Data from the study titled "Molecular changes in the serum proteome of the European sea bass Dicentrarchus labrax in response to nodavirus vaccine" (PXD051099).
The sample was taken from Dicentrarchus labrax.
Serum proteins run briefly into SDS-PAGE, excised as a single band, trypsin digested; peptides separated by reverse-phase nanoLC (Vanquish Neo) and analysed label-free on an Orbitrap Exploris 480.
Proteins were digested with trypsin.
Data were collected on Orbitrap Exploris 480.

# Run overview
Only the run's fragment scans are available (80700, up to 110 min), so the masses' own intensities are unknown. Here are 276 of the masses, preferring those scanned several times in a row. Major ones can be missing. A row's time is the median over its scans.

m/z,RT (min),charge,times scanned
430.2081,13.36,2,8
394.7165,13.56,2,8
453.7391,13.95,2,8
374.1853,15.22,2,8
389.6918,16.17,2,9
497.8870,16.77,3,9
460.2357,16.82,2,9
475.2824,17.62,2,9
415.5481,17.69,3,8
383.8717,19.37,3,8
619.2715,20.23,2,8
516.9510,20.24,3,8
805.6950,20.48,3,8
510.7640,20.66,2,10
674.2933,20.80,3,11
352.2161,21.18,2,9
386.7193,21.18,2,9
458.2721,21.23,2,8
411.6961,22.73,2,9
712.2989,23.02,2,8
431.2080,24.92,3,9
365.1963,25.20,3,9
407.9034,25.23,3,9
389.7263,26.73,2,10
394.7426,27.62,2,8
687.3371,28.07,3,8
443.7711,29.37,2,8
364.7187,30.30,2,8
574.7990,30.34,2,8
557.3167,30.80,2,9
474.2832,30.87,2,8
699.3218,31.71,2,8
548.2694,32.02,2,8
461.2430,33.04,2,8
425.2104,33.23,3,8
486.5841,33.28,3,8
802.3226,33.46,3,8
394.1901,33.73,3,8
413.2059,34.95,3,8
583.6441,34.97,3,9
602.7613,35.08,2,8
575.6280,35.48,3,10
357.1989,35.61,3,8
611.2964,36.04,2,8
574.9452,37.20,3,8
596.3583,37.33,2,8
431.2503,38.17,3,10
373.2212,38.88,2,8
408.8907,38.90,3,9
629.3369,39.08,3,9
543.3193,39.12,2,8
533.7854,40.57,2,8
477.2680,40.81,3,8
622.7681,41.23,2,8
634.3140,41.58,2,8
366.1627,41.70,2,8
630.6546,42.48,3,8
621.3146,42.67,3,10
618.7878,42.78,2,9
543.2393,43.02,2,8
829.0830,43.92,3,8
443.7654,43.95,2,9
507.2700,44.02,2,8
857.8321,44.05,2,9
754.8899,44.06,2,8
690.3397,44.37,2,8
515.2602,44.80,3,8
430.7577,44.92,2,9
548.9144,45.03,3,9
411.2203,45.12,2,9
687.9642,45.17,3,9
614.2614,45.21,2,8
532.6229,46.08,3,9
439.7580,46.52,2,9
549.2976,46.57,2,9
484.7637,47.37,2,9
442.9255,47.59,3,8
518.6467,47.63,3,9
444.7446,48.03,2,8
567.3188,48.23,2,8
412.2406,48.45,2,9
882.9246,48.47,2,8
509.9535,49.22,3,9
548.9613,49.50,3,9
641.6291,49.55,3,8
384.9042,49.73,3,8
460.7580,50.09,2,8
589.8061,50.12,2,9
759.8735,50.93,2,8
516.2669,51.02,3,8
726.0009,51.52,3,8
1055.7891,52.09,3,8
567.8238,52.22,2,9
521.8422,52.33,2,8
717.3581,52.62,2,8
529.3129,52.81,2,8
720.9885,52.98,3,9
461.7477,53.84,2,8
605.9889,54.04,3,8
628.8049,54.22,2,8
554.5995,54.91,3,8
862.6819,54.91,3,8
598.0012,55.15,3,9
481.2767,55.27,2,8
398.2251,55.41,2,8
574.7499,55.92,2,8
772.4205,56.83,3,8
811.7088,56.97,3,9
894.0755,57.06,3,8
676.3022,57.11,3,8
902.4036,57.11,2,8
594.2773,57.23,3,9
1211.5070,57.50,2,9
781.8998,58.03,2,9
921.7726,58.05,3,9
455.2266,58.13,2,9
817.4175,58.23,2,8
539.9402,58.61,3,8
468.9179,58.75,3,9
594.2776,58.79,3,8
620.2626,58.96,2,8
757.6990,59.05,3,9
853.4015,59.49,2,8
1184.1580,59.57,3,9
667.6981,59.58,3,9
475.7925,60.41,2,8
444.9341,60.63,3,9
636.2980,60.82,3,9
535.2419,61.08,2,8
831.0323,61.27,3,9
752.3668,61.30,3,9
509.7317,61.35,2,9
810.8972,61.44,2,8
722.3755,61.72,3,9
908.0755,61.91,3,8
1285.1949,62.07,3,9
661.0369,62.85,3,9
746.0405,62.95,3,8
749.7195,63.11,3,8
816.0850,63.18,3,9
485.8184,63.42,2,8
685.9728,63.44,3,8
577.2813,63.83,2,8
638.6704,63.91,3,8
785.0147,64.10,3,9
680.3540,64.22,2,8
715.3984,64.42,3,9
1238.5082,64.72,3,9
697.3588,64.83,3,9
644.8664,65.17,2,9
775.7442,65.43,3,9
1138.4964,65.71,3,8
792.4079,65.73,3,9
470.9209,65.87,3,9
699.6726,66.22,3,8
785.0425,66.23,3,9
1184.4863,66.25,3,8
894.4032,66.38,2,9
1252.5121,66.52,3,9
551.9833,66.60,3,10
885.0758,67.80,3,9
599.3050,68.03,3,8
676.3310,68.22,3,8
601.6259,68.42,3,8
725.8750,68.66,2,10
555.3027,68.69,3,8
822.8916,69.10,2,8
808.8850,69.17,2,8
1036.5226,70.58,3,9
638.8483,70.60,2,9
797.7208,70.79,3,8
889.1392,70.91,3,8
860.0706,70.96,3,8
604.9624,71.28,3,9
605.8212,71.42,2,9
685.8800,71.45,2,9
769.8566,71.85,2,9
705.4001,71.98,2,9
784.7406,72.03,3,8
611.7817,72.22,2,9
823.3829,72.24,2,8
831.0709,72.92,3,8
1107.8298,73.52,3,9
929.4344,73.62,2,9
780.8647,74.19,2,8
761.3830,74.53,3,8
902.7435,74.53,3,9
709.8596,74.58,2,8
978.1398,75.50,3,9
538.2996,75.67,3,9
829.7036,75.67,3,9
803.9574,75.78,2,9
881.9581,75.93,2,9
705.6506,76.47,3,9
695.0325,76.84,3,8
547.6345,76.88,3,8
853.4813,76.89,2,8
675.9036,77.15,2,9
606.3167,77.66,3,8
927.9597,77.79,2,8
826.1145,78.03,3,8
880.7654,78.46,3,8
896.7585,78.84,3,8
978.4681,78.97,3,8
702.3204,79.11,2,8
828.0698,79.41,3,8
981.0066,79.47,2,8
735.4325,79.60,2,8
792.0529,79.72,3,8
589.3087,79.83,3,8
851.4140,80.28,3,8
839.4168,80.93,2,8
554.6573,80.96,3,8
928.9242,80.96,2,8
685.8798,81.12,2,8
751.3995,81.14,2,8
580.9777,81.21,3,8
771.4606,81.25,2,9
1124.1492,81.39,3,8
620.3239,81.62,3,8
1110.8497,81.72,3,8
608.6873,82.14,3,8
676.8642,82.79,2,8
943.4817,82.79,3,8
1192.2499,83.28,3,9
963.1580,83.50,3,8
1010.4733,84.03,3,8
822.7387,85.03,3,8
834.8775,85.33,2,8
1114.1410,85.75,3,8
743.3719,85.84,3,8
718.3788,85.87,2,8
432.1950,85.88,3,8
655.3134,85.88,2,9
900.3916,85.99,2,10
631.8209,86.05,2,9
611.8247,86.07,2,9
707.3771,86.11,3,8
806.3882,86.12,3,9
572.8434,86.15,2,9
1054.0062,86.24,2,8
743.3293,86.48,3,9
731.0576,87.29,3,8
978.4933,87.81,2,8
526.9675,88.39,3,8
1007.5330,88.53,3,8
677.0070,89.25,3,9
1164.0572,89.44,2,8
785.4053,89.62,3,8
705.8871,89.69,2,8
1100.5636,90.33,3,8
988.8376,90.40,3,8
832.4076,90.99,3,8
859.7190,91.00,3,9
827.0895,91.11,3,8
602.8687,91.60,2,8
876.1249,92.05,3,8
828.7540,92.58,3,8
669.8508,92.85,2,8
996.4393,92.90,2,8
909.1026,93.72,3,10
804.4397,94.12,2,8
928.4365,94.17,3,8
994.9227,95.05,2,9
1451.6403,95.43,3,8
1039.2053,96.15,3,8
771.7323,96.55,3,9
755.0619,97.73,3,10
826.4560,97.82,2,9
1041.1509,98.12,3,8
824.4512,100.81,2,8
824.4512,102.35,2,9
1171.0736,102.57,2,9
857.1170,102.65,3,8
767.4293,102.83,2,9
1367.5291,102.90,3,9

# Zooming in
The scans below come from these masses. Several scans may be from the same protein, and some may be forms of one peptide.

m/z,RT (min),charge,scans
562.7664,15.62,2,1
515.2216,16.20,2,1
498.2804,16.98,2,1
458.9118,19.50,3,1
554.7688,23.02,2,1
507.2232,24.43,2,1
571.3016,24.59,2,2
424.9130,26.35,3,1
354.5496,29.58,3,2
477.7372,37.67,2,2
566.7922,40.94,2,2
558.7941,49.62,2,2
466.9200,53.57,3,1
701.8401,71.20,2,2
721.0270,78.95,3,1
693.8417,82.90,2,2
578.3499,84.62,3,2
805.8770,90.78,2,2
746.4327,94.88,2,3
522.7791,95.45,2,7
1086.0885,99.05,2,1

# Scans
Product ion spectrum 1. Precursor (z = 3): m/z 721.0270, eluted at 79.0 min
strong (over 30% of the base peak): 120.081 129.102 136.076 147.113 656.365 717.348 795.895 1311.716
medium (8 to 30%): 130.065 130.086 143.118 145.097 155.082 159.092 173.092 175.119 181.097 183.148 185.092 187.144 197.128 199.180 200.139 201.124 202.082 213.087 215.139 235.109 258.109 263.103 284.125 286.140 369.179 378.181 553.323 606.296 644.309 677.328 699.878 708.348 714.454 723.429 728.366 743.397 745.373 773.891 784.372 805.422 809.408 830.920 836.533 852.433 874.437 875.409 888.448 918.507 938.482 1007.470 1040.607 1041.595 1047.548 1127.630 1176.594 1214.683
Hits: {"DGITASMSSPSSGFLGLHLQR": "confident"}
Protein: Apolipoprotein Ba (apoba, A0A8C4DSJ0)
Peak labels: imm(F) at 120.081, y12²⁺ at 656.365, y12 at 1311.716, y1 at 175.119, y6 at 723.429, y16²⁺ at 852.433, y4 at 553.323, y13²⁺ at 699.878, b3 at 286.140, y9 at 1040.607, y11 at 1214.683, y14²⁺ at 743.397, y10 at 1127.630, y18²⁺ at 938.482, b4-H2O at 369.179

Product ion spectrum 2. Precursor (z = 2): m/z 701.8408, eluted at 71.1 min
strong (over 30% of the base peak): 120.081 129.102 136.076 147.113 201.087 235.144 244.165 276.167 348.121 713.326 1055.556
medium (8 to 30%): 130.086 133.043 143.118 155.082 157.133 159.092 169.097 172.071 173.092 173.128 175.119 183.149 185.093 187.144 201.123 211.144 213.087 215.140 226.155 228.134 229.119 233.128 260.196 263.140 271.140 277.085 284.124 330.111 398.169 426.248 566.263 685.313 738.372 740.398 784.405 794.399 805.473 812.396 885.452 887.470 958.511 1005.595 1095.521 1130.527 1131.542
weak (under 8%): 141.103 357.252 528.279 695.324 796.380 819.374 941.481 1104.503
Hits: {"AEM(+15.99)PAFSYFVPK": "confident"}
Protein: Apolipoprotein Ba (apoba, A0A8C4DSJ0)
Peak labels: imm(Y) at 136.076, y2 at 244.165, y1-H2O at 129.102, imm(F) at 120.081, y9 at 1055.556, b2 at 201.087, y1 at 147.113, int(PAFSYF) at 713.326, b3 at 348.121, y1-NH3 at 130.086, a2 at 173.092, y7 at 887.470, int(PA) at 169.097, int(EM(+15.99)) at 277.085, b3-H2O at 330.111, b3-CH4SO at 284.124, y8 at 958.511, y2-H2O at 226.155, int(FSY) at 398.169, y6 at 740.398, int(PAFSY) at 566.263, b10-CH4SO at 1095.521, y9²⁺ at 528.279, y8-NH3 at 941.481, int(PA-CO) at 141.103

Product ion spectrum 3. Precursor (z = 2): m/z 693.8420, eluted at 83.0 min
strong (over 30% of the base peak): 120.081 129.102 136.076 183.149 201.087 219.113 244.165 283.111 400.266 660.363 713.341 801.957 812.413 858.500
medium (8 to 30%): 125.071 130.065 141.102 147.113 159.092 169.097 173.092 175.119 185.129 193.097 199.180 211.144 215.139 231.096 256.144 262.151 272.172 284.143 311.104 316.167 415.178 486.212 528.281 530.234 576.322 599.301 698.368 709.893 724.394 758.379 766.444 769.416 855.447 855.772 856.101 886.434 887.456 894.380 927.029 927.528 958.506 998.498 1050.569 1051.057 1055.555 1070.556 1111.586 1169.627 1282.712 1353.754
Against scan 2, this peptide measures about 16.00 Da lighter. Shared peaks include that scan's b2, y1, y2, y8, y9 and y9²⁺.
Hits: {"AEMPAFSYFVPK": "confident"}
Protein: Apolipoprotein Ba (apoba, A0A8C4DSJ0)
Peak labels: imm(Y) at 136.076, imm(F) at 120.081, b2 at 201.087, y2 at 244.165, y1-H2O at 129.102, a2 at 173.092, y9 at 1055.555, y1 at 147.113, y9²⁺ at 528.281, int(PAF) at 316.167, y8 at 958.506
Another precursor seems to contribute: M(+15.99)YPWMALVAIQNEDPRK (3+), giving b2 at 311.104, y3 at 400.266, y6 at 758.379, y7 at 886.434, y9 at 1070.556, y10 at 1169.627, y11 at 1282.712, y12 at 1353.754

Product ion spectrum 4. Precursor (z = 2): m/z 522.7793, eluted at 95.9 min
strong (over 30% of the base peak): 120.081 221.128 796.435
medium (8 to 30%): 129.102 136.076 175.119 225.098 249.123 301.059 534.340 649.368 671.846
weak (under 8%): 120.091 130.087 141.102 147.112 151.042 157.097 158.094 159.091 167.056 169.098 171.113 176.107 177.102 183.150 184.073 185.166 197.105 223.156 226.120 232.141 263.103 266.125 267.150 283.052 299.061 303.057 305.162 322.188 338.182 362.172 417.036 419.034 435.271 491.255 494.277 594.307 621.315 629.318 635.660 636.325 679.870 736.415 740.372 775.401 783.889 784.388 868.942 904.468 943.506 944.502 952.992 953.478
Hits: {"TFFDVIFR": "confident"}
Protein: Apolipoprotein Ba (apoba, A0A8C4DSJ0)
Peak labels: a2 at 221.128, y6 at 796.435, imm(F) at 120.081, y5 at 649.368, y4 at 534.340, y1 at 175.119, b2 at 249.123, int(FDV) at 362.172, y2 at 322.188, y3 at 435.271, y2-NH3 at 305.162, int(FD) at 263.103, y1-NH3 at 158.094, y7 at 943.506

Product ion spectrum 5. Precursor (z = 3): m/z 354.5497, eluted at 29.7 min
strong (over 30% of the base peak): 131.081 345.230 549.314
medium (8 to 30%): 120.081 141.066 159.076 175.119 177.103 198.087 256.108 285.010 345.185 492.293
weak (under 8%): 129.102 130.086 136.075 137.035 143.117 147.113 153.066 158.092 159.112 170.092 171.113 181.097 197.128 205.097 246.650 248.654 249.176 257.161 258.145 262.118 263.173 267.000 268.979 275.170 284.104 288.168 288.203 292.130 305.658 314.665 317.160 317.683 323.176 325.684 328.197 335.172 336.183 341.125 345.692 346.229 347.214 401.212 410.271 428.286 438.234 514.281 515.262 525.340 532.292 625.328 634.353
Hits: {"SVKLPVYQK": "probable"}
Protein: Apolipoprotein Ba (apoba, A0A8C4DSJ0)
Peak labels: y1-H2O at 129.102, b4 at 428.286, y3 at 438.234, imm(Y) at 136.075, a2 at 159.112, y1 at 147.113, y2-NH3 at 258.145, y1-NH3 at 130.086, b5 at 525.340, y2 at 275.170, y5 at 634.353, b4-H2O at 410.271, y2-H2O at 257.161, b5²⁺ at 263.173, y5²⁺ at 317.683

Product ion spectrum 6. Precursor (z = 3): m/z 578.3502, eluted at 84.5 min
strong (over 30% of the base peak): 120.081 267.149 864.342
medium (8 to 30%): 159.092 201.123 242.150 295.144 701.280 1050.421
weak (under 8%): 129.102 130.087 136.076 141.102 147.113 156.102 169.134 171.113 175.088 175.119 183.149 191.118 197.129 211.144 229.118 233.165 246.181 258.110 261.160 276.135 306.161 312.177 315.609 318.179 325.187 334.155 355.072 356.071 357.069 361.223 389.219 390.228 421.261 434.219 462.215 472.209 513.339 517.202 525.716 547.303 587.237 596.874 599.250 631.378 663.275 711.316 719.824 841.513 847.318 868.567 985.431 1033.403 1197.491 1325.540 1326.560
Hits: {"IKYIFNIPLIQSVGK": "probable"}
Protein: Apolipoprotein Ba (apoba, A0A8C4DSJ0)
Peak labels: imm(F) at 120.081, y1-H2O at 129.102, imm(Y) at 136.076, y8 at 841.513, y1 at 147.113, y8²⁺ at 421.261, int(NIP) at 325.187, y6 at 631.378, y1-NH3 at 130.087
Another precursor seems to contribute: FFLGAFWYNDC(+57.02)HR (3+), giving y1 at 175.119, b2 at 295.144, y2 at 312.177, y3 at 472.209, y4 at 587.237, y5 at 701.280, y6 at 864.342, y7 at 1050.421, y8 at 1197.491, y10 at 1325.540

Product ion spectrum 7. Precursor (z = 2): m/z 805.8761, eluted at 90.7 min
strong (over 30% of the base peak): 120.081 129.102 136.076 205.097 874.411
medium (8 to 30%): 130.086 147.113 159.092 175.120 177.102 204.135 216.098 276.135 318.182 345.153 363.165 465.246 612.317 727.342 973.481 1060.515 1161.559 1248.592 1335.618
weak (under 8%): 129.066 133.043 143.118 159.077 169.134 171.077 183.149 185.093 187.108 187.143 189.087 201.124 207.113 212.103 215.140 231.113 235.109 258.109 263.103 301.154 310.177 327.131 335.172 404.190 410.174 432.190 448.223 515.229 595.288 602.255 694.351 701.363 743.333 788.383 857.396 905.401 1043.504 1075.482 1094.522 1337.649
Hits: {"FGASSTSVFDFFNGK": "confident"}
Protein: Apolipoprotein Ba (apoba, A0A8C4DSJ0)
Peak labels: imm(F) at 120.081, b2 at 205.097, y1-H2O at 129.102, y7 at 874.411, y9 at 1060.515, b3 at 276.135, y5 at 612.317, y4 at 465.246, y1 at 147.113, y6 at 727.342, y3 at 318.182, y8 at 973.481, y10 at 1161.559, y12 at 1335.618, y11 at 1248.592, y2 at 204.135, y1-NH3 at 130.086, b4-H2O at 345.153, a2 at 177.102, int(GAS) at 216.098, b4 at 363.165, int(GA) at 129.066, int(AS) at 159.077, y3-NH3 at 301.154, int(ST) at 189.087, int(FDF) at 410.174, int(FD-CO) at 235.109, y4-NH3 at 448.223, y5-NH3 at 595.288, int(ST-H2O) at 171.077, y2-NH3 at 187.108, int(FD) at 263.103, b5-H2O at 432.190, a4 at 335.172

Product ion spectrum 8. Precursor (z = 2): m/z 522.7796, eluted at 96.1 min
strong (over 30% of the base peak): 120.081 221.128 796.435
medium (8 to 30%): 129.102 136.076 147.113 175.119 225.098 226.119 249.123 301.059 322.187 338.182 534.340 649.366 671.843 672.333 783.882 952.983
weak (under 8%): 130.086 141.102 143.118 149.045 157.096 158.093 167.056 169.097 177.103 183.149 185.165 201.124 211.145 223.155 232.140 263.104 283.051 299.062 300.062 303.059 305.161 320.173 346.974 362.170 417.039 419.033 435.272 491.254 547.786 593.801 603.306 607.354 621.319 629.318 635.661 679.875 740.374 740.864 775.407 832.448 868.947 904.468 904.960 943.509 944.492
The same precursor as scan 4 and at about the same time. Recurring here: scan 4's b2, y1, y2, y3, y4, y5, y6 and y7.
Hits: {"TFFDVIFR": "confident"}
Protein: Apolipoprotein Ba (apoba, A0A8C4DSJ0)
Peak labels: a2 at 221.128, y6 at 796.435, imm(F) at 120.081, y4 at 534.340, y5 at 649.366, y1 at 175.119, b2 at 249.123, y2 at 322.187, y2-NH3 at 305.161, y3 at 435.272, y1-NH3 at 158.093, int(FDV) at 362.170, int(FD) at 263.104, y7 at 943.509

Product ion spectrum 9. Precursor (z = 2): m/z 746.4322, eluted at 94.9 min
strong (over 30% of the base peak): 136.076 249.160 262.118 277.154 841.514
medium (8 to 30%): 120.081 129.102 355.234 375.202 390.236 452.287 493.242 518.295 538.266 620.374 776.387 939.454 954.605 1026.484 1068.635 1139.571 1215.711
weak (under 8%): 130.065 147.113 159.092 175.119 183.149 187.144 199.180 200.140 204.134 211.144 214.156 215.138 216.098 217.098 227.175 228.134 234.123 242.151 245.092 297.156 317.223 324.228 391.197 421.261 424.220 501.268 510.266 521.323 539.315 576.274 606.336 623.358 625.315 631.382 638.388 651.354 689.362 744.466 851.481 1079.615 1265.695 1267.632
Against scan 6, this peptide measures about 241.18 Da lighter. The peaks in common include scan 6's y1, y6, y8 and y8²⁺.
Hits: {"YIFNIPLIQSVGK": "confident"}
Protein: Apolipoprotein Ba (apoba, A0A8C4DSJ0)
Peak labels: y8 at 841.514, a2 at 249.160, imm(Y) at 136.076, int(FN) at 262.118, b2 at 277.154, imm(F) at 120.081, y11 at 1215.711, b4 at 538.266, y1-H2O at 129.102, y5 at 518.295, y10 at 1068.635, y4 at 390.236, y9 at 954.605, int(PLIQ) at 452.287, y2 at 204.134, y6 at 631.382, b5 at 651.354, int(IP) at 211.144, int(IQ) at 242.151, y1 at 147.113, b3 at 424.220, int(FN-CO) at 234.123, int(QS) at 216.098, int(IPL) at 324.228, int(PLIQS) at 539.315, y8²⁺ at 421.261, y5-NH3 at 501.268, int(PLIQSV) at 638.388, int(IP-CO) at 183.149, y7 at 744.466, int(IQ-CO) at 214.156, int(NI-CO) at 200.140, a5 at 623.358, int(NI) at 228.134
Another precursor seems to contribute: ILQLSYSLNSEAR (2+), giving y1 at 175.119, b2 at 227.175, b3 at 355.234, y3 at 375.202, y5 at 576.274, y6 at 689.362, y7 at 776.387, y8 at 939.454, y9 at 1026.484, y10 at 1139.571, y11 at 1267.632

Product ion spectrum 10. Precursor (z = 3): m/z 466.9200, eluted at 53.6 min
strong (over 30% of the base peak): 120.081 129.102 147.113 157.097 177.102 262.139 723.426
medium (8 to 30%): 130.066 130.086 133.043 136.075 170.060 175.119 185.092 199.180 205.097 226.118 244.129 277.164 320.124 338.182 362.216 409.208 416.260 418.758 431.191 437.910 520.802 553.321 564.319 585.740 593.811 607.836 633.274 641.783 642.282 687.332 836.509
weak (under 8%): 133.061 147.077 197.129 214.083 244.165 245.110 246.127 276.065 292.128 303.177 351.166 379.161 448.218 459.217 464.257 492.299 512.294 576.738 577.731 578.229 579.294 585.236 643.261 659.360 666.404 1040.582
Relative to scan 1, the neutral mass is about 762.32 Da lighter. The peaks in common include scan 1's y1, y4 and y6.
Hits: {"SPSSGFLGLHLQR": "confident"}
Protein: Apolipoprotein Ba (apoba, A0A8C4DSJ0)
Peak labels: y6 at 723.426, a2 at 157.097, imm(F) at 120.081, y4 at 553.321, b2 at 185.092, y7 at 836.509, y1 at 175.119, y11²⁺ at 607.836, a3 at 244.129, y12³⁺ at 437.910, y10²⁺ at 564.319, y4²⁺ at 277.164, y7²⁺ at 418.758, y3 at 416.260, y9²⁺ at 520.802, y6²⁺ at 362.216, y2 at 303.177, y5 at 666.404, int(SGF) at 292.128, y9-NH3²⁺ at 512.294, int(SSGF) at 379.161

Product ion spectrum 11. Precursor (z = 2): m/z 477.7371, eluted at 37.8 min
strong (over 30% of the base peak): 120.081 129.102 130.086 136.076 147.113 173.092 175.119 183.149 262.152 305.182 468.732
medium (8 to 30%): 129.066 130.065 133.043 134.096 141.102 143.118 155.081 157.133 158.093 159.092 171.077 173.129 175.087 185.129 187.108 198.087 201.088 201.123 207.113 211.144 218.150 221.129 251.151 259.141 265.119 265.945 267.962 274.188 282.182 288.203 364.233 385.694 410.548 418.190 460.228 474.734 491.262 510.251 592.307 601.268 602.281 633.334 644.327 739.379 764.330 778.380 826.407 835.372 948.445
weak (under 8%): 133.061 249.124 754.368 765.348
Hits: {"QSFTWSAK": "confident"}
Protein: Apolipoprotein Ba (apoba, A0A8C4DSJ0)
Peak labels: y1-H2O at 129.102, imm(F) at 120.081, y1 at 147.113, precursor-H2O²⁺ at 468.732, y3 at 305.182, y1-NH3 at 130.086, y5 at 592.307, y4 at 491.262, imm(W) at 159.092, y2 at 218.150, y2-NH3 at 201.123, y6 at 739.379, b2-H2O at 198.087, y7 at 826.407

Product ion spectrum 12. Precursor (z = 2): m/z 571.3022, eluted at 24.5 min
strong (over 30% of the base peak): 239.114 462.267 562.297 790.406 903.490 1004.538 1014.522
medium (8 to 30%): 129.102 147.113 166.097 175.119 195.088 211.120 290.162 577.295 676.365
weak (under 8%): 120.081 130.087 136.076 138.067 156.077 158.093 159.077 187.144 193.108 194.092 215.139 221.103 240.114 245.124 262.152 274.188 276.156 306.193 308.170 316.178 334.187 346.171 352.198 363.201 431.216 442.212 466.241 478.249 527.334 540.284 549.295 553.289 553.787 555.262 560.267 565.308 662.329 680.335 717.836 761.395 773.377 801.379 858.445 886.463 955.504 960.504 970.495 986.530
Hits: {"HTLNVDVTSR": "confident"}
Protein: Apolipoprotein Ba (apoba, A0A8C4DSJ0)
Peak labels: precursor-H2O²⁺ at 562.297, y8 at 903.490, y9 at 1004.538, b2 at 239.114, y7 at 790.406, y4 at 462.267, y1 at 175.119, y5 at 577.295, a2 at 211.120, y6 at 676.365, int(TL-CO) at 187.144, y9-H2O at 986.530, int(TL) at 215.139, b2-H2O at 221.103, b6-H2O at 662.329, b6 at 680.335, y3 at 363.201, y7-NH3 at 773.377, b4 at 466.241, y1-NH3 at 158.093, b3 at 352.198, y2-NH3 at 245.124, y8-NH3 at 886.463, b3-H2O at 334.187, b5 at 565.308, y5-NH3 at 560.267, y3-NH3 at 346.171, b7-H2O at 761.395, y2 at 262.152

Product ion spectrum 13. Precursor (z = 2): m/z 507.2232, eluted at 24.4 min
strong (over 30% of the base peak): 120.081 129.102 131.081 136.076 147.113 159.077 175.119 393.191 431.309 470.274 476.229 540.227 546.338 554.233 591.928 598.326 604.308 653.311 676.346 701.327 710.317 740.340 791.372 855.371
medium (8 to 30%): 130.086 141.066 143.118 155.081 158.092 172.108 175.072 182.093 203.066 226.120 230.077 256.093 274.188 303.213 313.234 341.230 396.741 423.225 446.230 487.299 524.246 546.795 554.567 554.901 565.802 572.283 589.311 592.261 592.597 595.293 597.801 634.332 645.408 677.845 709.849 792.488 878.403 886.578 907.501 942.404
Hits: {"ASDSLM(+15.99)SMR": "probable"}
Protein: Apolipoprotein Ba (apoba, A0A8C4DSJ0)
Peak labels: y4 at 540.227, a2 at 131.081, y7-CH4SO at 791.372, y7 at 855.371, y1 at 175.119, b2 at 159.077, y6 at 740.340, y3 at 393.191, y6-CH4SO at 676.346, y4-CH4SO at 476.229, y5 at 653.311, y5-CH4SO at 589.311, b3-H2O at 256.093, b2-H2O at 141.066, y8-CH4SO at 878.403, y8 at 942.404, y1-NH3 at 158.092
Another precursor seems to contribute: QAIDNADFVDKRK (3+), giving y1 at 147.113, y2 at 303.213, y3 at 431.309, y4 at 546.338, y5 at 645.408, y7 at 907.501

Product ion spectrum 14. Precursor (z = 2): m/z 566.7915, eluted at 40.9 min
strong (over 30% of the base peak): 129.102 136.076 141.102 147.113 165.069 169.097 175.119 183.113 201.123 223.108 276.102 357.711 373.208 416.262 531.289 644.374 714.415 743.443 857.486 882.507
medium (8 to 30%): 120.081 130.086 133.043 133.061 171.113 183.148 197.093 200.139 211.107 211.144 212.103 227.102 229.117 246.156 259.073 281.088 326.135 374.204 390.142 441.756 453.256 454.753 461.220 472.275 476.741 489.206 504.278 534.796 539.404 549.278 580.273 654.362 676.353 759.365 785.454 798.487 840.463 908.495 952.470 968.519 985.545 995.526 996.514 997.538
Hits: {"M(+15.99)QNVIDGLAR": "confident"}
Protein: Apolipoprotein Ba (apoba, A0A8C4DSJ0)
Peak labels: y6 at 644.374, y8 at 857.486, y4 at 416.262, y5 at 531.289, y7 at 743.443, b2 at 276.102, y1 at 175.119, b3 at 390.142, b2-CH4SO at 212.103, y9-NH3 at 968.519, y9 at 985.545, b2-NH3 at 259.073, y8-NH3 at 840.463, y2 at 246.156, precursor-CH4SO²⁺ at 534.796

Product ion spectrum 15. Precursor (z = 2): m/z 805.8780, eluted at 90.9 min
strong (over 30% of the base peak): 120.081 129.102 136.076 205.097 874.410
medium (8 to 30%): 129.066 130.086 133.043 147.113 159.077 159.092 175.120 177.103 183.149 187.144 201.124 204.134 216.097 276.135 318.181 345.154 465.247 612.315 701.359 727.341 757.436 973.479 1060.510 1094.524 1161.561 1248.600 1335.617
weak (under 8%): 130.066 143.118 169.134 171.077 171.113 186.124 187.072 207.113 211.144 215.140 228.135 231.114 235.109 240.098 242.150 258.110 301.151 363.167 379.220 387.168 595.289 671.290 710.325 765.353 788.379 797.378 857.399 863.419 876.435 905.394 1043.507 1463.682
Same precursor as scan 7 and at about the same time. Shared peaks include scan 7's y5, y6, y7, y8, y9, y10, y11 and y12.
Hits: {"FGASSTSVFDFFNGK": "confident"}
Protein: Apolipoprotein Ba (apoba, A0A8C4DSJ0)
Peak labels: imm(F) at 120.081, b2 at 205.097, y1-H2O at 129.102, y7 at 874.410, y9 at 1060.510, b3 at 276.135, y5 at 612.315, y3 at 318.181, y6 at 727.341, y1 at 147.113, y10 at 1161.561, y4 at 465.247, y8 at 973.479, y2 at 204.134, y11 at 1248.600, y12 at 1335.617, y1-NH3 at 130.086, int(GAS) at 216.097, b4-H2O at 345.154, a2 at 177.103, int(AS) at 159.077, int(GA) at 129.066, b4 at 363.167, y3-NH3 at 301.151, y2-H2O at 186.124, y5-NH3 at 595.289, y14 at 1463.682

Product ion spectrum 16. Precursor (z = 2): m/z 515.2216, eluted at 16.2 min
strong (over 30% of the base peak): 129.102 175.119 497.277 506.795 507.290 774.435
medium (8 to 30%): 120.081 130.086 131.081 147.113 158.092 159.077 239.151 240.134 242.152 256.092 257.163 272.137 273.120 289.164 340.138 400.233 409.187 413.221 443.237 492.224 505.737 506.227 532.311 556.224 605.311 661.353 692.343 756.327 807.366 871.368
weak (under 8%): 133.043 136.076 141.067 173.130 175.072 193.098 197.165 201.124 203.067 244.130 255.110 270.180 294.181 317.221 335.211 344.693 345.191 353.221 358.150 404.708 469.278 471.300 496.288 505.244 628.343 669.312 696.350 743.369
Relative to scan 13, this peptide measures about 16.00 Da heavier. Recurring here: scan 13's b2 and y1. Shifted by that mass: that scan's y3 to 409.187, y4 to 556.224, y5 to 669.312, y7 to 871.368.
Hits: {"ASDSLM(+15.99)SM(+15.99)R": "confident"}
Protein: Apolipoprotein Ba (apoba, A0A8C4DSJ0)
Peak labels: y1 at 175.119, y4 at 556.224, y4-CH4SO at 492.224, a2 at 131.081, b2 at 159.077, y7-CH4SO at 807.366, y6-CH4SO at 692.343, y3 at 409.187, y7 at 871.368, b3-H2O at 256.092, y5-CH4SO at 605.311, y1-NH3 at 158.092, y5 at 669.312, y3-CH4SO at 345.191, b2-H2O at 141.067

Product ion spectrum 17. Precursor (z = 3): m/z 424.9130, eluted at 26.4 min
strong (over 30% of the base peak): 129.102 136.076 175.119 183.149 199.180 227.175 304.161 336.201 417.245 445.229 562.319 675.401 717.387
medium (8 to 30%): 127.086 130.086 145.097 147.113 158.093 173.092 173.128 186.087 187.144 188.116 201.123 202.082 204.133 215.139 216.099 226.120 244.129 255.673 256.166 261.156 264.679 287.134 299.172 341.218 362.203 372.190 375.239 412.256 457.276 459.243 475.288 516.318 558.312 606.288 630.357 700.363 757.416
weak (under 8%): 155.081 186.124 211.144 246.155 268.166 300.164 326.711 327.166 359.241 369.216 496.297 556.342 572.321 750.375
Hits: {"LKNTVSNVIER": "confident"}
Protein: Apolipoprotein Ba (apoba, A0A8C4DSJ0)
Peak labels: y3 at 417.245, y2 at 304.161, y1 at 175.119, y6 at 717.387, y4 at 516.318, y6-NH3 at 700.363, y5 at 630.357, b7 at 757.416, b4 at 457.276, y1-NH3 at 158.093, y2-NH3 at 287.134, b5 at 556.342
Another precursor seems to contribute: ATLSITNK (2+), giving y1 at 147.113, b2 at 173.092, y2 at 261.156, y3 at 362.203, y4 at 475.288, y5 at 562.319, y6 at 675.401

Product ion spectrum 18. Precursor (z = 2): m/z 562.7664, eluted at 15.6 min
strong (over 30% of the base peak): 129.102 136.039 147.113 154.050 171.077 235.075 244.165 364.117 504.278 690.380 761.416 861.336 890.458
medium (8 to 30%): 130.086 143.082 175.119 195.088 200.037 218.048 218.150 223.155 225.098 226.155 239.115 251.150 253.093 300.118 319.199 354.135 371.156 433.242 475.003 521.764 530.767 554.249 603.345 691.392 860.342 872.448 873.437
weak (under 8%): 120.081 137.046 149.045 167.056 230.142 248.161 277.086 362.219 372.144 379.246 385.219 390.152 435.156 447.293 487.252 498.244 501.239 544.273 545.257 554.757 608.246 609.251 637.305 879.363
Hits: {"SM(+15.99)EASVANTAK": "confident"}
Protein: Apolipoprotein Ba (apoba, A0A8C4DSJ0)
Peak labels: y9 at 890.458, y1-H2O at 129.102, b2 at 235.075, y7 at 690.380, y8 at 761.416, b2-CH4SO at 171.077, y1 at 147.113, y5 at 504.278, b3 at 364.117, precursor-CH4SO²⁺ at 530.767, y9-H2O at 872.448, y1-NH3 at 130.086, b3-CH4SO at 300.118, y6 at 603.345, y4 at 433.242, y9-NH3 at 873.437, y3 at 319.199, y2 at 218.150, b4-CH4SO at 371.156, precursor-NH3²⁺ at 554.249, y5-NH3 at 487.252, b4 at 435.156

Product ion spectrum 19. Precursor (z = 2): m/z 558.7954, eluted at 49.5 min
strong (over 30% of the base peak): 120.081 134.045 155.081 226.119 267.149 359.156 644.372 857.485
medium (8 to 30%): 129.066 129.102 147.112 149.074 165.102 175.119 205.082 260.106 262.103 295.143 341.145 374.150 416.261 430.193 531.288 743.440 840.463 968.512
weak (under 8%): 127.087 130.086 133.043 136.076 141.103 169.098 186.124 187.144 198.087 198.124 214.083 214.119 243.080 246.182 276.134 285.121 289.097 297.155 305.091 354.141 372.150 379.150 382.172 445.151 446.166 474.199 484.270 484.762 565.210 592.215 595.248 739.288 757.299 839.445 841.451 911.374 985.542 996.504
Compared with scan 14, the neutral mass is about 15.99 Da lighter. The peaks in common include that scan's y1, y4, y5, y6, y7, y8 and y9. Moved by the same mass: that scan's b2 to 260.106, b3 to 374.150.
Hits: {"MQNVIDGLAR": "confident"}
Protein: Apolipoprotein Ba (apoba, A0A8C4DSJ0)
Peak labels: y8 at 857.485, y6 at 644.372, y4 at 416.261, b2 at 260.106, y5 at 531.288, y7 at 743.440, b3 at 374.150, y8-NH3 at 840.463, y9-NH3 at 968.512, y1 at 175.119, b2-NH3 at 243.080, y9-H2O²⁺ at 484.270, y9 at 985.542, y9-NH3²⁺ at 484.762

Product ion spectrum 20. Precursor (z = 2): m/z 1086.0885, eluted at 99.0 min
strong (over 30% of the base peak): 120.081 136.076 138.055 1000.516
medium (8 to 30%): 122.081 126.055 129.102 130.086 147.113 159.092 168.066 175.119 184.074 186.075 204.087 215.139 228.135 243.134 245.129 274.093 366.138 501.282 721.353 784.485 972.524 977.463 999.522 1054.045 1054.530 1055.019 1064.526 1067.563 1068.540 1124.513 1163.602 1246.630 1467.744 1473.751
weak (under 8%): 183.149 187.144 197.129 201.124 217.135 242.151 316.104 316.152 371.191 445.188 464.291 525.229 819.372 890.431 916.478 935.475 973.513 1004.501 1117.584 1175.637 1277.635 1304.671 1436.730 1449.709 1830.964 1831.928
Hits: {"INLPFLNLELNQELTGNTK": "probable"}
Protein: Apolipoprotein Ba (apoba, A0A8C4DSJ0)
Peak labels: imm(F) at 120.081, y1-H2O at 129.102, b2 at 228.135, y17²⁺ at 972.524, y1 at 147.113, y11 at 1246.630, y13 at 1473.751, y1-NH3 at 130.086, y10 at 1117.584, y9 at 1004.501, y16 at 1830.964

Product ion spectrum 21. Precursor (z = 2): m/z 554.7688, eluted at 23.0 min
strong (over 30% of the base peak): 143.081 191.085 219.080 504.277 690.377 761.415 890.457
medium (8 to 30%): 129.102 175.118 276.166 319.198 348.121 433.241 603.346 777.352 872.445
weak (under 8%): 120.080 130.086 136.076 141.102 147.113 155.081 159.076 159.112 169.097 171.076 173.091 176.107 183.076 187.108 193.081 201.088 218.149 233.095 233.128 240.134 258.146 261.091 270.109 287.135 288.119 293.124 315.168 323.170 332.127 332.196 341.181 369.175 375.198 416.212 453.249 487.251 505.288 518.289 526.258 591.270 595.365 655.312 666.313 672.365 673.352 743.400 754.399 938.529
Relative to scan 18, the neutral mass is about 16.00 Da lighter. The peaks in common include scan 18's y2, y3, y4, y5, y6, y7, y8 and y9. Shifted by that mass: that scan's b2 to 219.080, b3 to 348.121.
Hits: {"SMEASVANTAK": "confident"}
Protein: Apolipoprotein Ba (apoba, A0A8C4DSJ0)
Peak labels: a2 at 191.085, y9 at 890.457, b2 at 219.080, y8 at 761.415, y7 at 690.377, y5 at 504.277, b3 at 348.121, y1-H2O at 129.102, y6 at 603.346, y4 at 433.241, y9-H2O at 872.445, y3 at 319.198, y1 at 147.113, int(ME) at 261.091, y2 at 218.149, int(SV-H2O) at 169.097, int(EA-H2O) at 183.076, y1-NH3 at 130.086, int(EA) at 201.088, int(SV-CO) at 159.112, int(TA) at 173.091, int(ANT) at 287.135, int(ASV-H2O) at 240.134, y4-NH3 at 416.212, y8-H2O at 743.400, int(ME-CO) at 233.095, y5-NH3 at 487.251, int(EAS-H2O) at 270.109, y7-H2O at 672.365, int(EAS) at 288.119, int(TA-H2O) at 155.081, int(AS) at 159.076, int(MEA) at 332.127, y7-NH3 at 673.352, int(SV) at 187.108, int(ASV) at 258.146

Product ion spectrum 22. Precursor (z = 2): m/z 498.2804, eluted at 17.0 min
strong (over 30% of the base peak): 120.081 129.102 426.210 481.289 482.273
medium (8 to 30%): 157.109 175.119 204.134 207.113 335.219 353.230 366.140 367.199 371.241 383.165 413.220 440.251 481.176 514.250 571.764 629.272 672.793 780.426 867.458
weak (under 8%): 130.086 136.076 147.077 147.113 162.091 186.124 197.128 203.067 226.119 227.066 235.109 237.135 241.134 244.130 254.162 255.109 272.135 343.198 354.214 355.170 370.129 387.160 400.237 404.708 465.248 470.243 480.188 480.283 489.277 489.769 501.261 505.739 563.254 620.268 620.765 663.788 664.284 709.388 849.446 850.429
Hits: {"KSATQLYGK": "probable"}
Protein: Apolipoprotein Ba (apoba, A0A8C4DSJ0)
Peak labels: y1-H2O at 129.102, y8 at 867.458, y2 at 204.134, y7 at 780.426, y3 at 367.199, y1 at 147.113, precursor-NH3²⁺ at 489.769, imm(Y) at 136.076, y1-NH3 at 130.086, y6 at 709.388, b8 at 849.446, y8-NH3 at 850.429, y4 at 480.283, y2-H2O at 186.124, precursor-H2O²⁺ at 489.277

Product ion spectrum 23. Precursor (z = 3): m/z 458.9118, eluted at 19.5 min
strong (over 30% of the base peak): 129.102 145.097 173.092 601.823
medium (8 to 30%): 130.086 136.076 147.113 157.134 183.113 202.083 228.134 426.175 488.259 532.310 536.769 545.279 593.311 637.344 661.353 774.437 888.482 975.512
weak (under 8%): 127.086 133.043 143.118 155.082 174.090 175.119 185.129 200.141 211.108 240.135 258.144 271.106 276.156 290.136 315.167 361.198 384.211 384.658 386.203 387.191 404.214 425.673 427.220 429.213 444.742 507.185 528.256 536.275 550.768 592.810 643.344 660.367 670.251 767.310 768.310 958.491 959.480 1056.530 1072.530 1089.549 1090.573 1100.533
Hits: {"TALNSNIEKQEK": "confident"}
Protein: Apolipoprotein Ba (apoba, A0A8C4DSJ0)
Peak labels: a2 at 145.097, b2 at 173.092, y10²⁺ at 601.823, y1-H2O at 129.102, y9²⁺ at 545.279, y5 at 661.353, y8 at 975.512, y1 at 147.113, int(AL-CO) at 157.134, y8²⁺ at 488.259, int(LN) at 228.134, int(NS) at 202.083, y11²⁺ at 637.344, y6 at 774.437, y7 at 888.482, y9-NH3²⁺ at 536.769, y4 at 532.310, y1-NH3 at 130.086, y10-NH3²⁺ at 593.311, y9 at 1089.549, y3 at 404.214, int(AL) at 185.129, y3-NH3 at 387.191, y3-H2O at 386.203, y9-NH3 at 1072.530, y5-H2O at 643.344, int(LNS) at 315.167, int(LN-CO) at 200.141, y2-H2O at 258.144, y2 at 276.156, y8-NH3 at 958.491, y7²⁺ at 444.742, b2-H2O at 155.082, y9-H2O²⁺ at 536.275

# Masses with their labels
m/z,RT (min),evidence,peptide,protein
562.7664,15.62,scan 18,SM(+15.99)EASVANTAK,apoba
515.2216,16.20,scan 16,ASDSLM(+15.99)SM(+15.99)R,apoba
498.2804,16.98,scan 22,KSATQLYGK,apoba
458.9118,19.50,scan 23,TALNSNIEKQEK,apoba
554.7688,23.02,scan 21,SMEASVANTAK,apoba
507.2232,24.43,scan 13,ASDSLM(+15.99)SMR,apoba
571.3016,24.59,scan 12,HTLNVDVTSR,apoba
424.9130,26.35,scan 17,LKNTVSNVIER,apoba
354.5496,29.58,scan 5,SVKLPVYQK,apoba
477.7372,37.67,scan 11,QSFTWSAK,apoba
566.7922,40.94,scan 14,M(+15.99)QNVIDGLAR,apoba
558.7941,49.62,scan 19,MQNVIDGLAR,apoba
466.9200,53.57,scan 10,SPSSGFLGLHLQR,apoba
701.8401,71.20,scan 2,AEM(+15.99)PAFSYFVPK,apoba
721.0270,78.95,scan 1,DGITASMSSPSSGFLGLHLQR,apoba
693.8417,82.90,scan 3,AEMPAFSYFVPK,apoba
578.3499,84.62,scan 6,IKYIFNIPLIQSVGK,apoba
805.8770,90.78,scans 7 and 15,FGASSTSVFDFFNGK,apoba
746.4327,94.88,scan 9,YIFNIPLIQSVGK,apoba
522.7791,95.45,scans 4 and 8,TFFDVIFR,apoba
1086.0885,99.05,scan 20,INLPFLNLELNQELTGNTK,apoba

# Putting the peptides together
- Scans 1, 2, 3, 4, 5, 6, 7, 8, 9, 10, 11, 12, 13, 14, 15, 16, 17, 18, 19, 20, 21, 22 and 23: 17 peptides of Apolipoprotein Ba (apoba, A0A8C4DSJ0). These scans cover residues 3204-3215, 3306-3320, 3360-3389, 3400-3414, 3473-3484, 3580-3587, 3625-3633, 3960-3977, 3983-4012, 4092-4102 and 4132-4150 of its 4412 residues.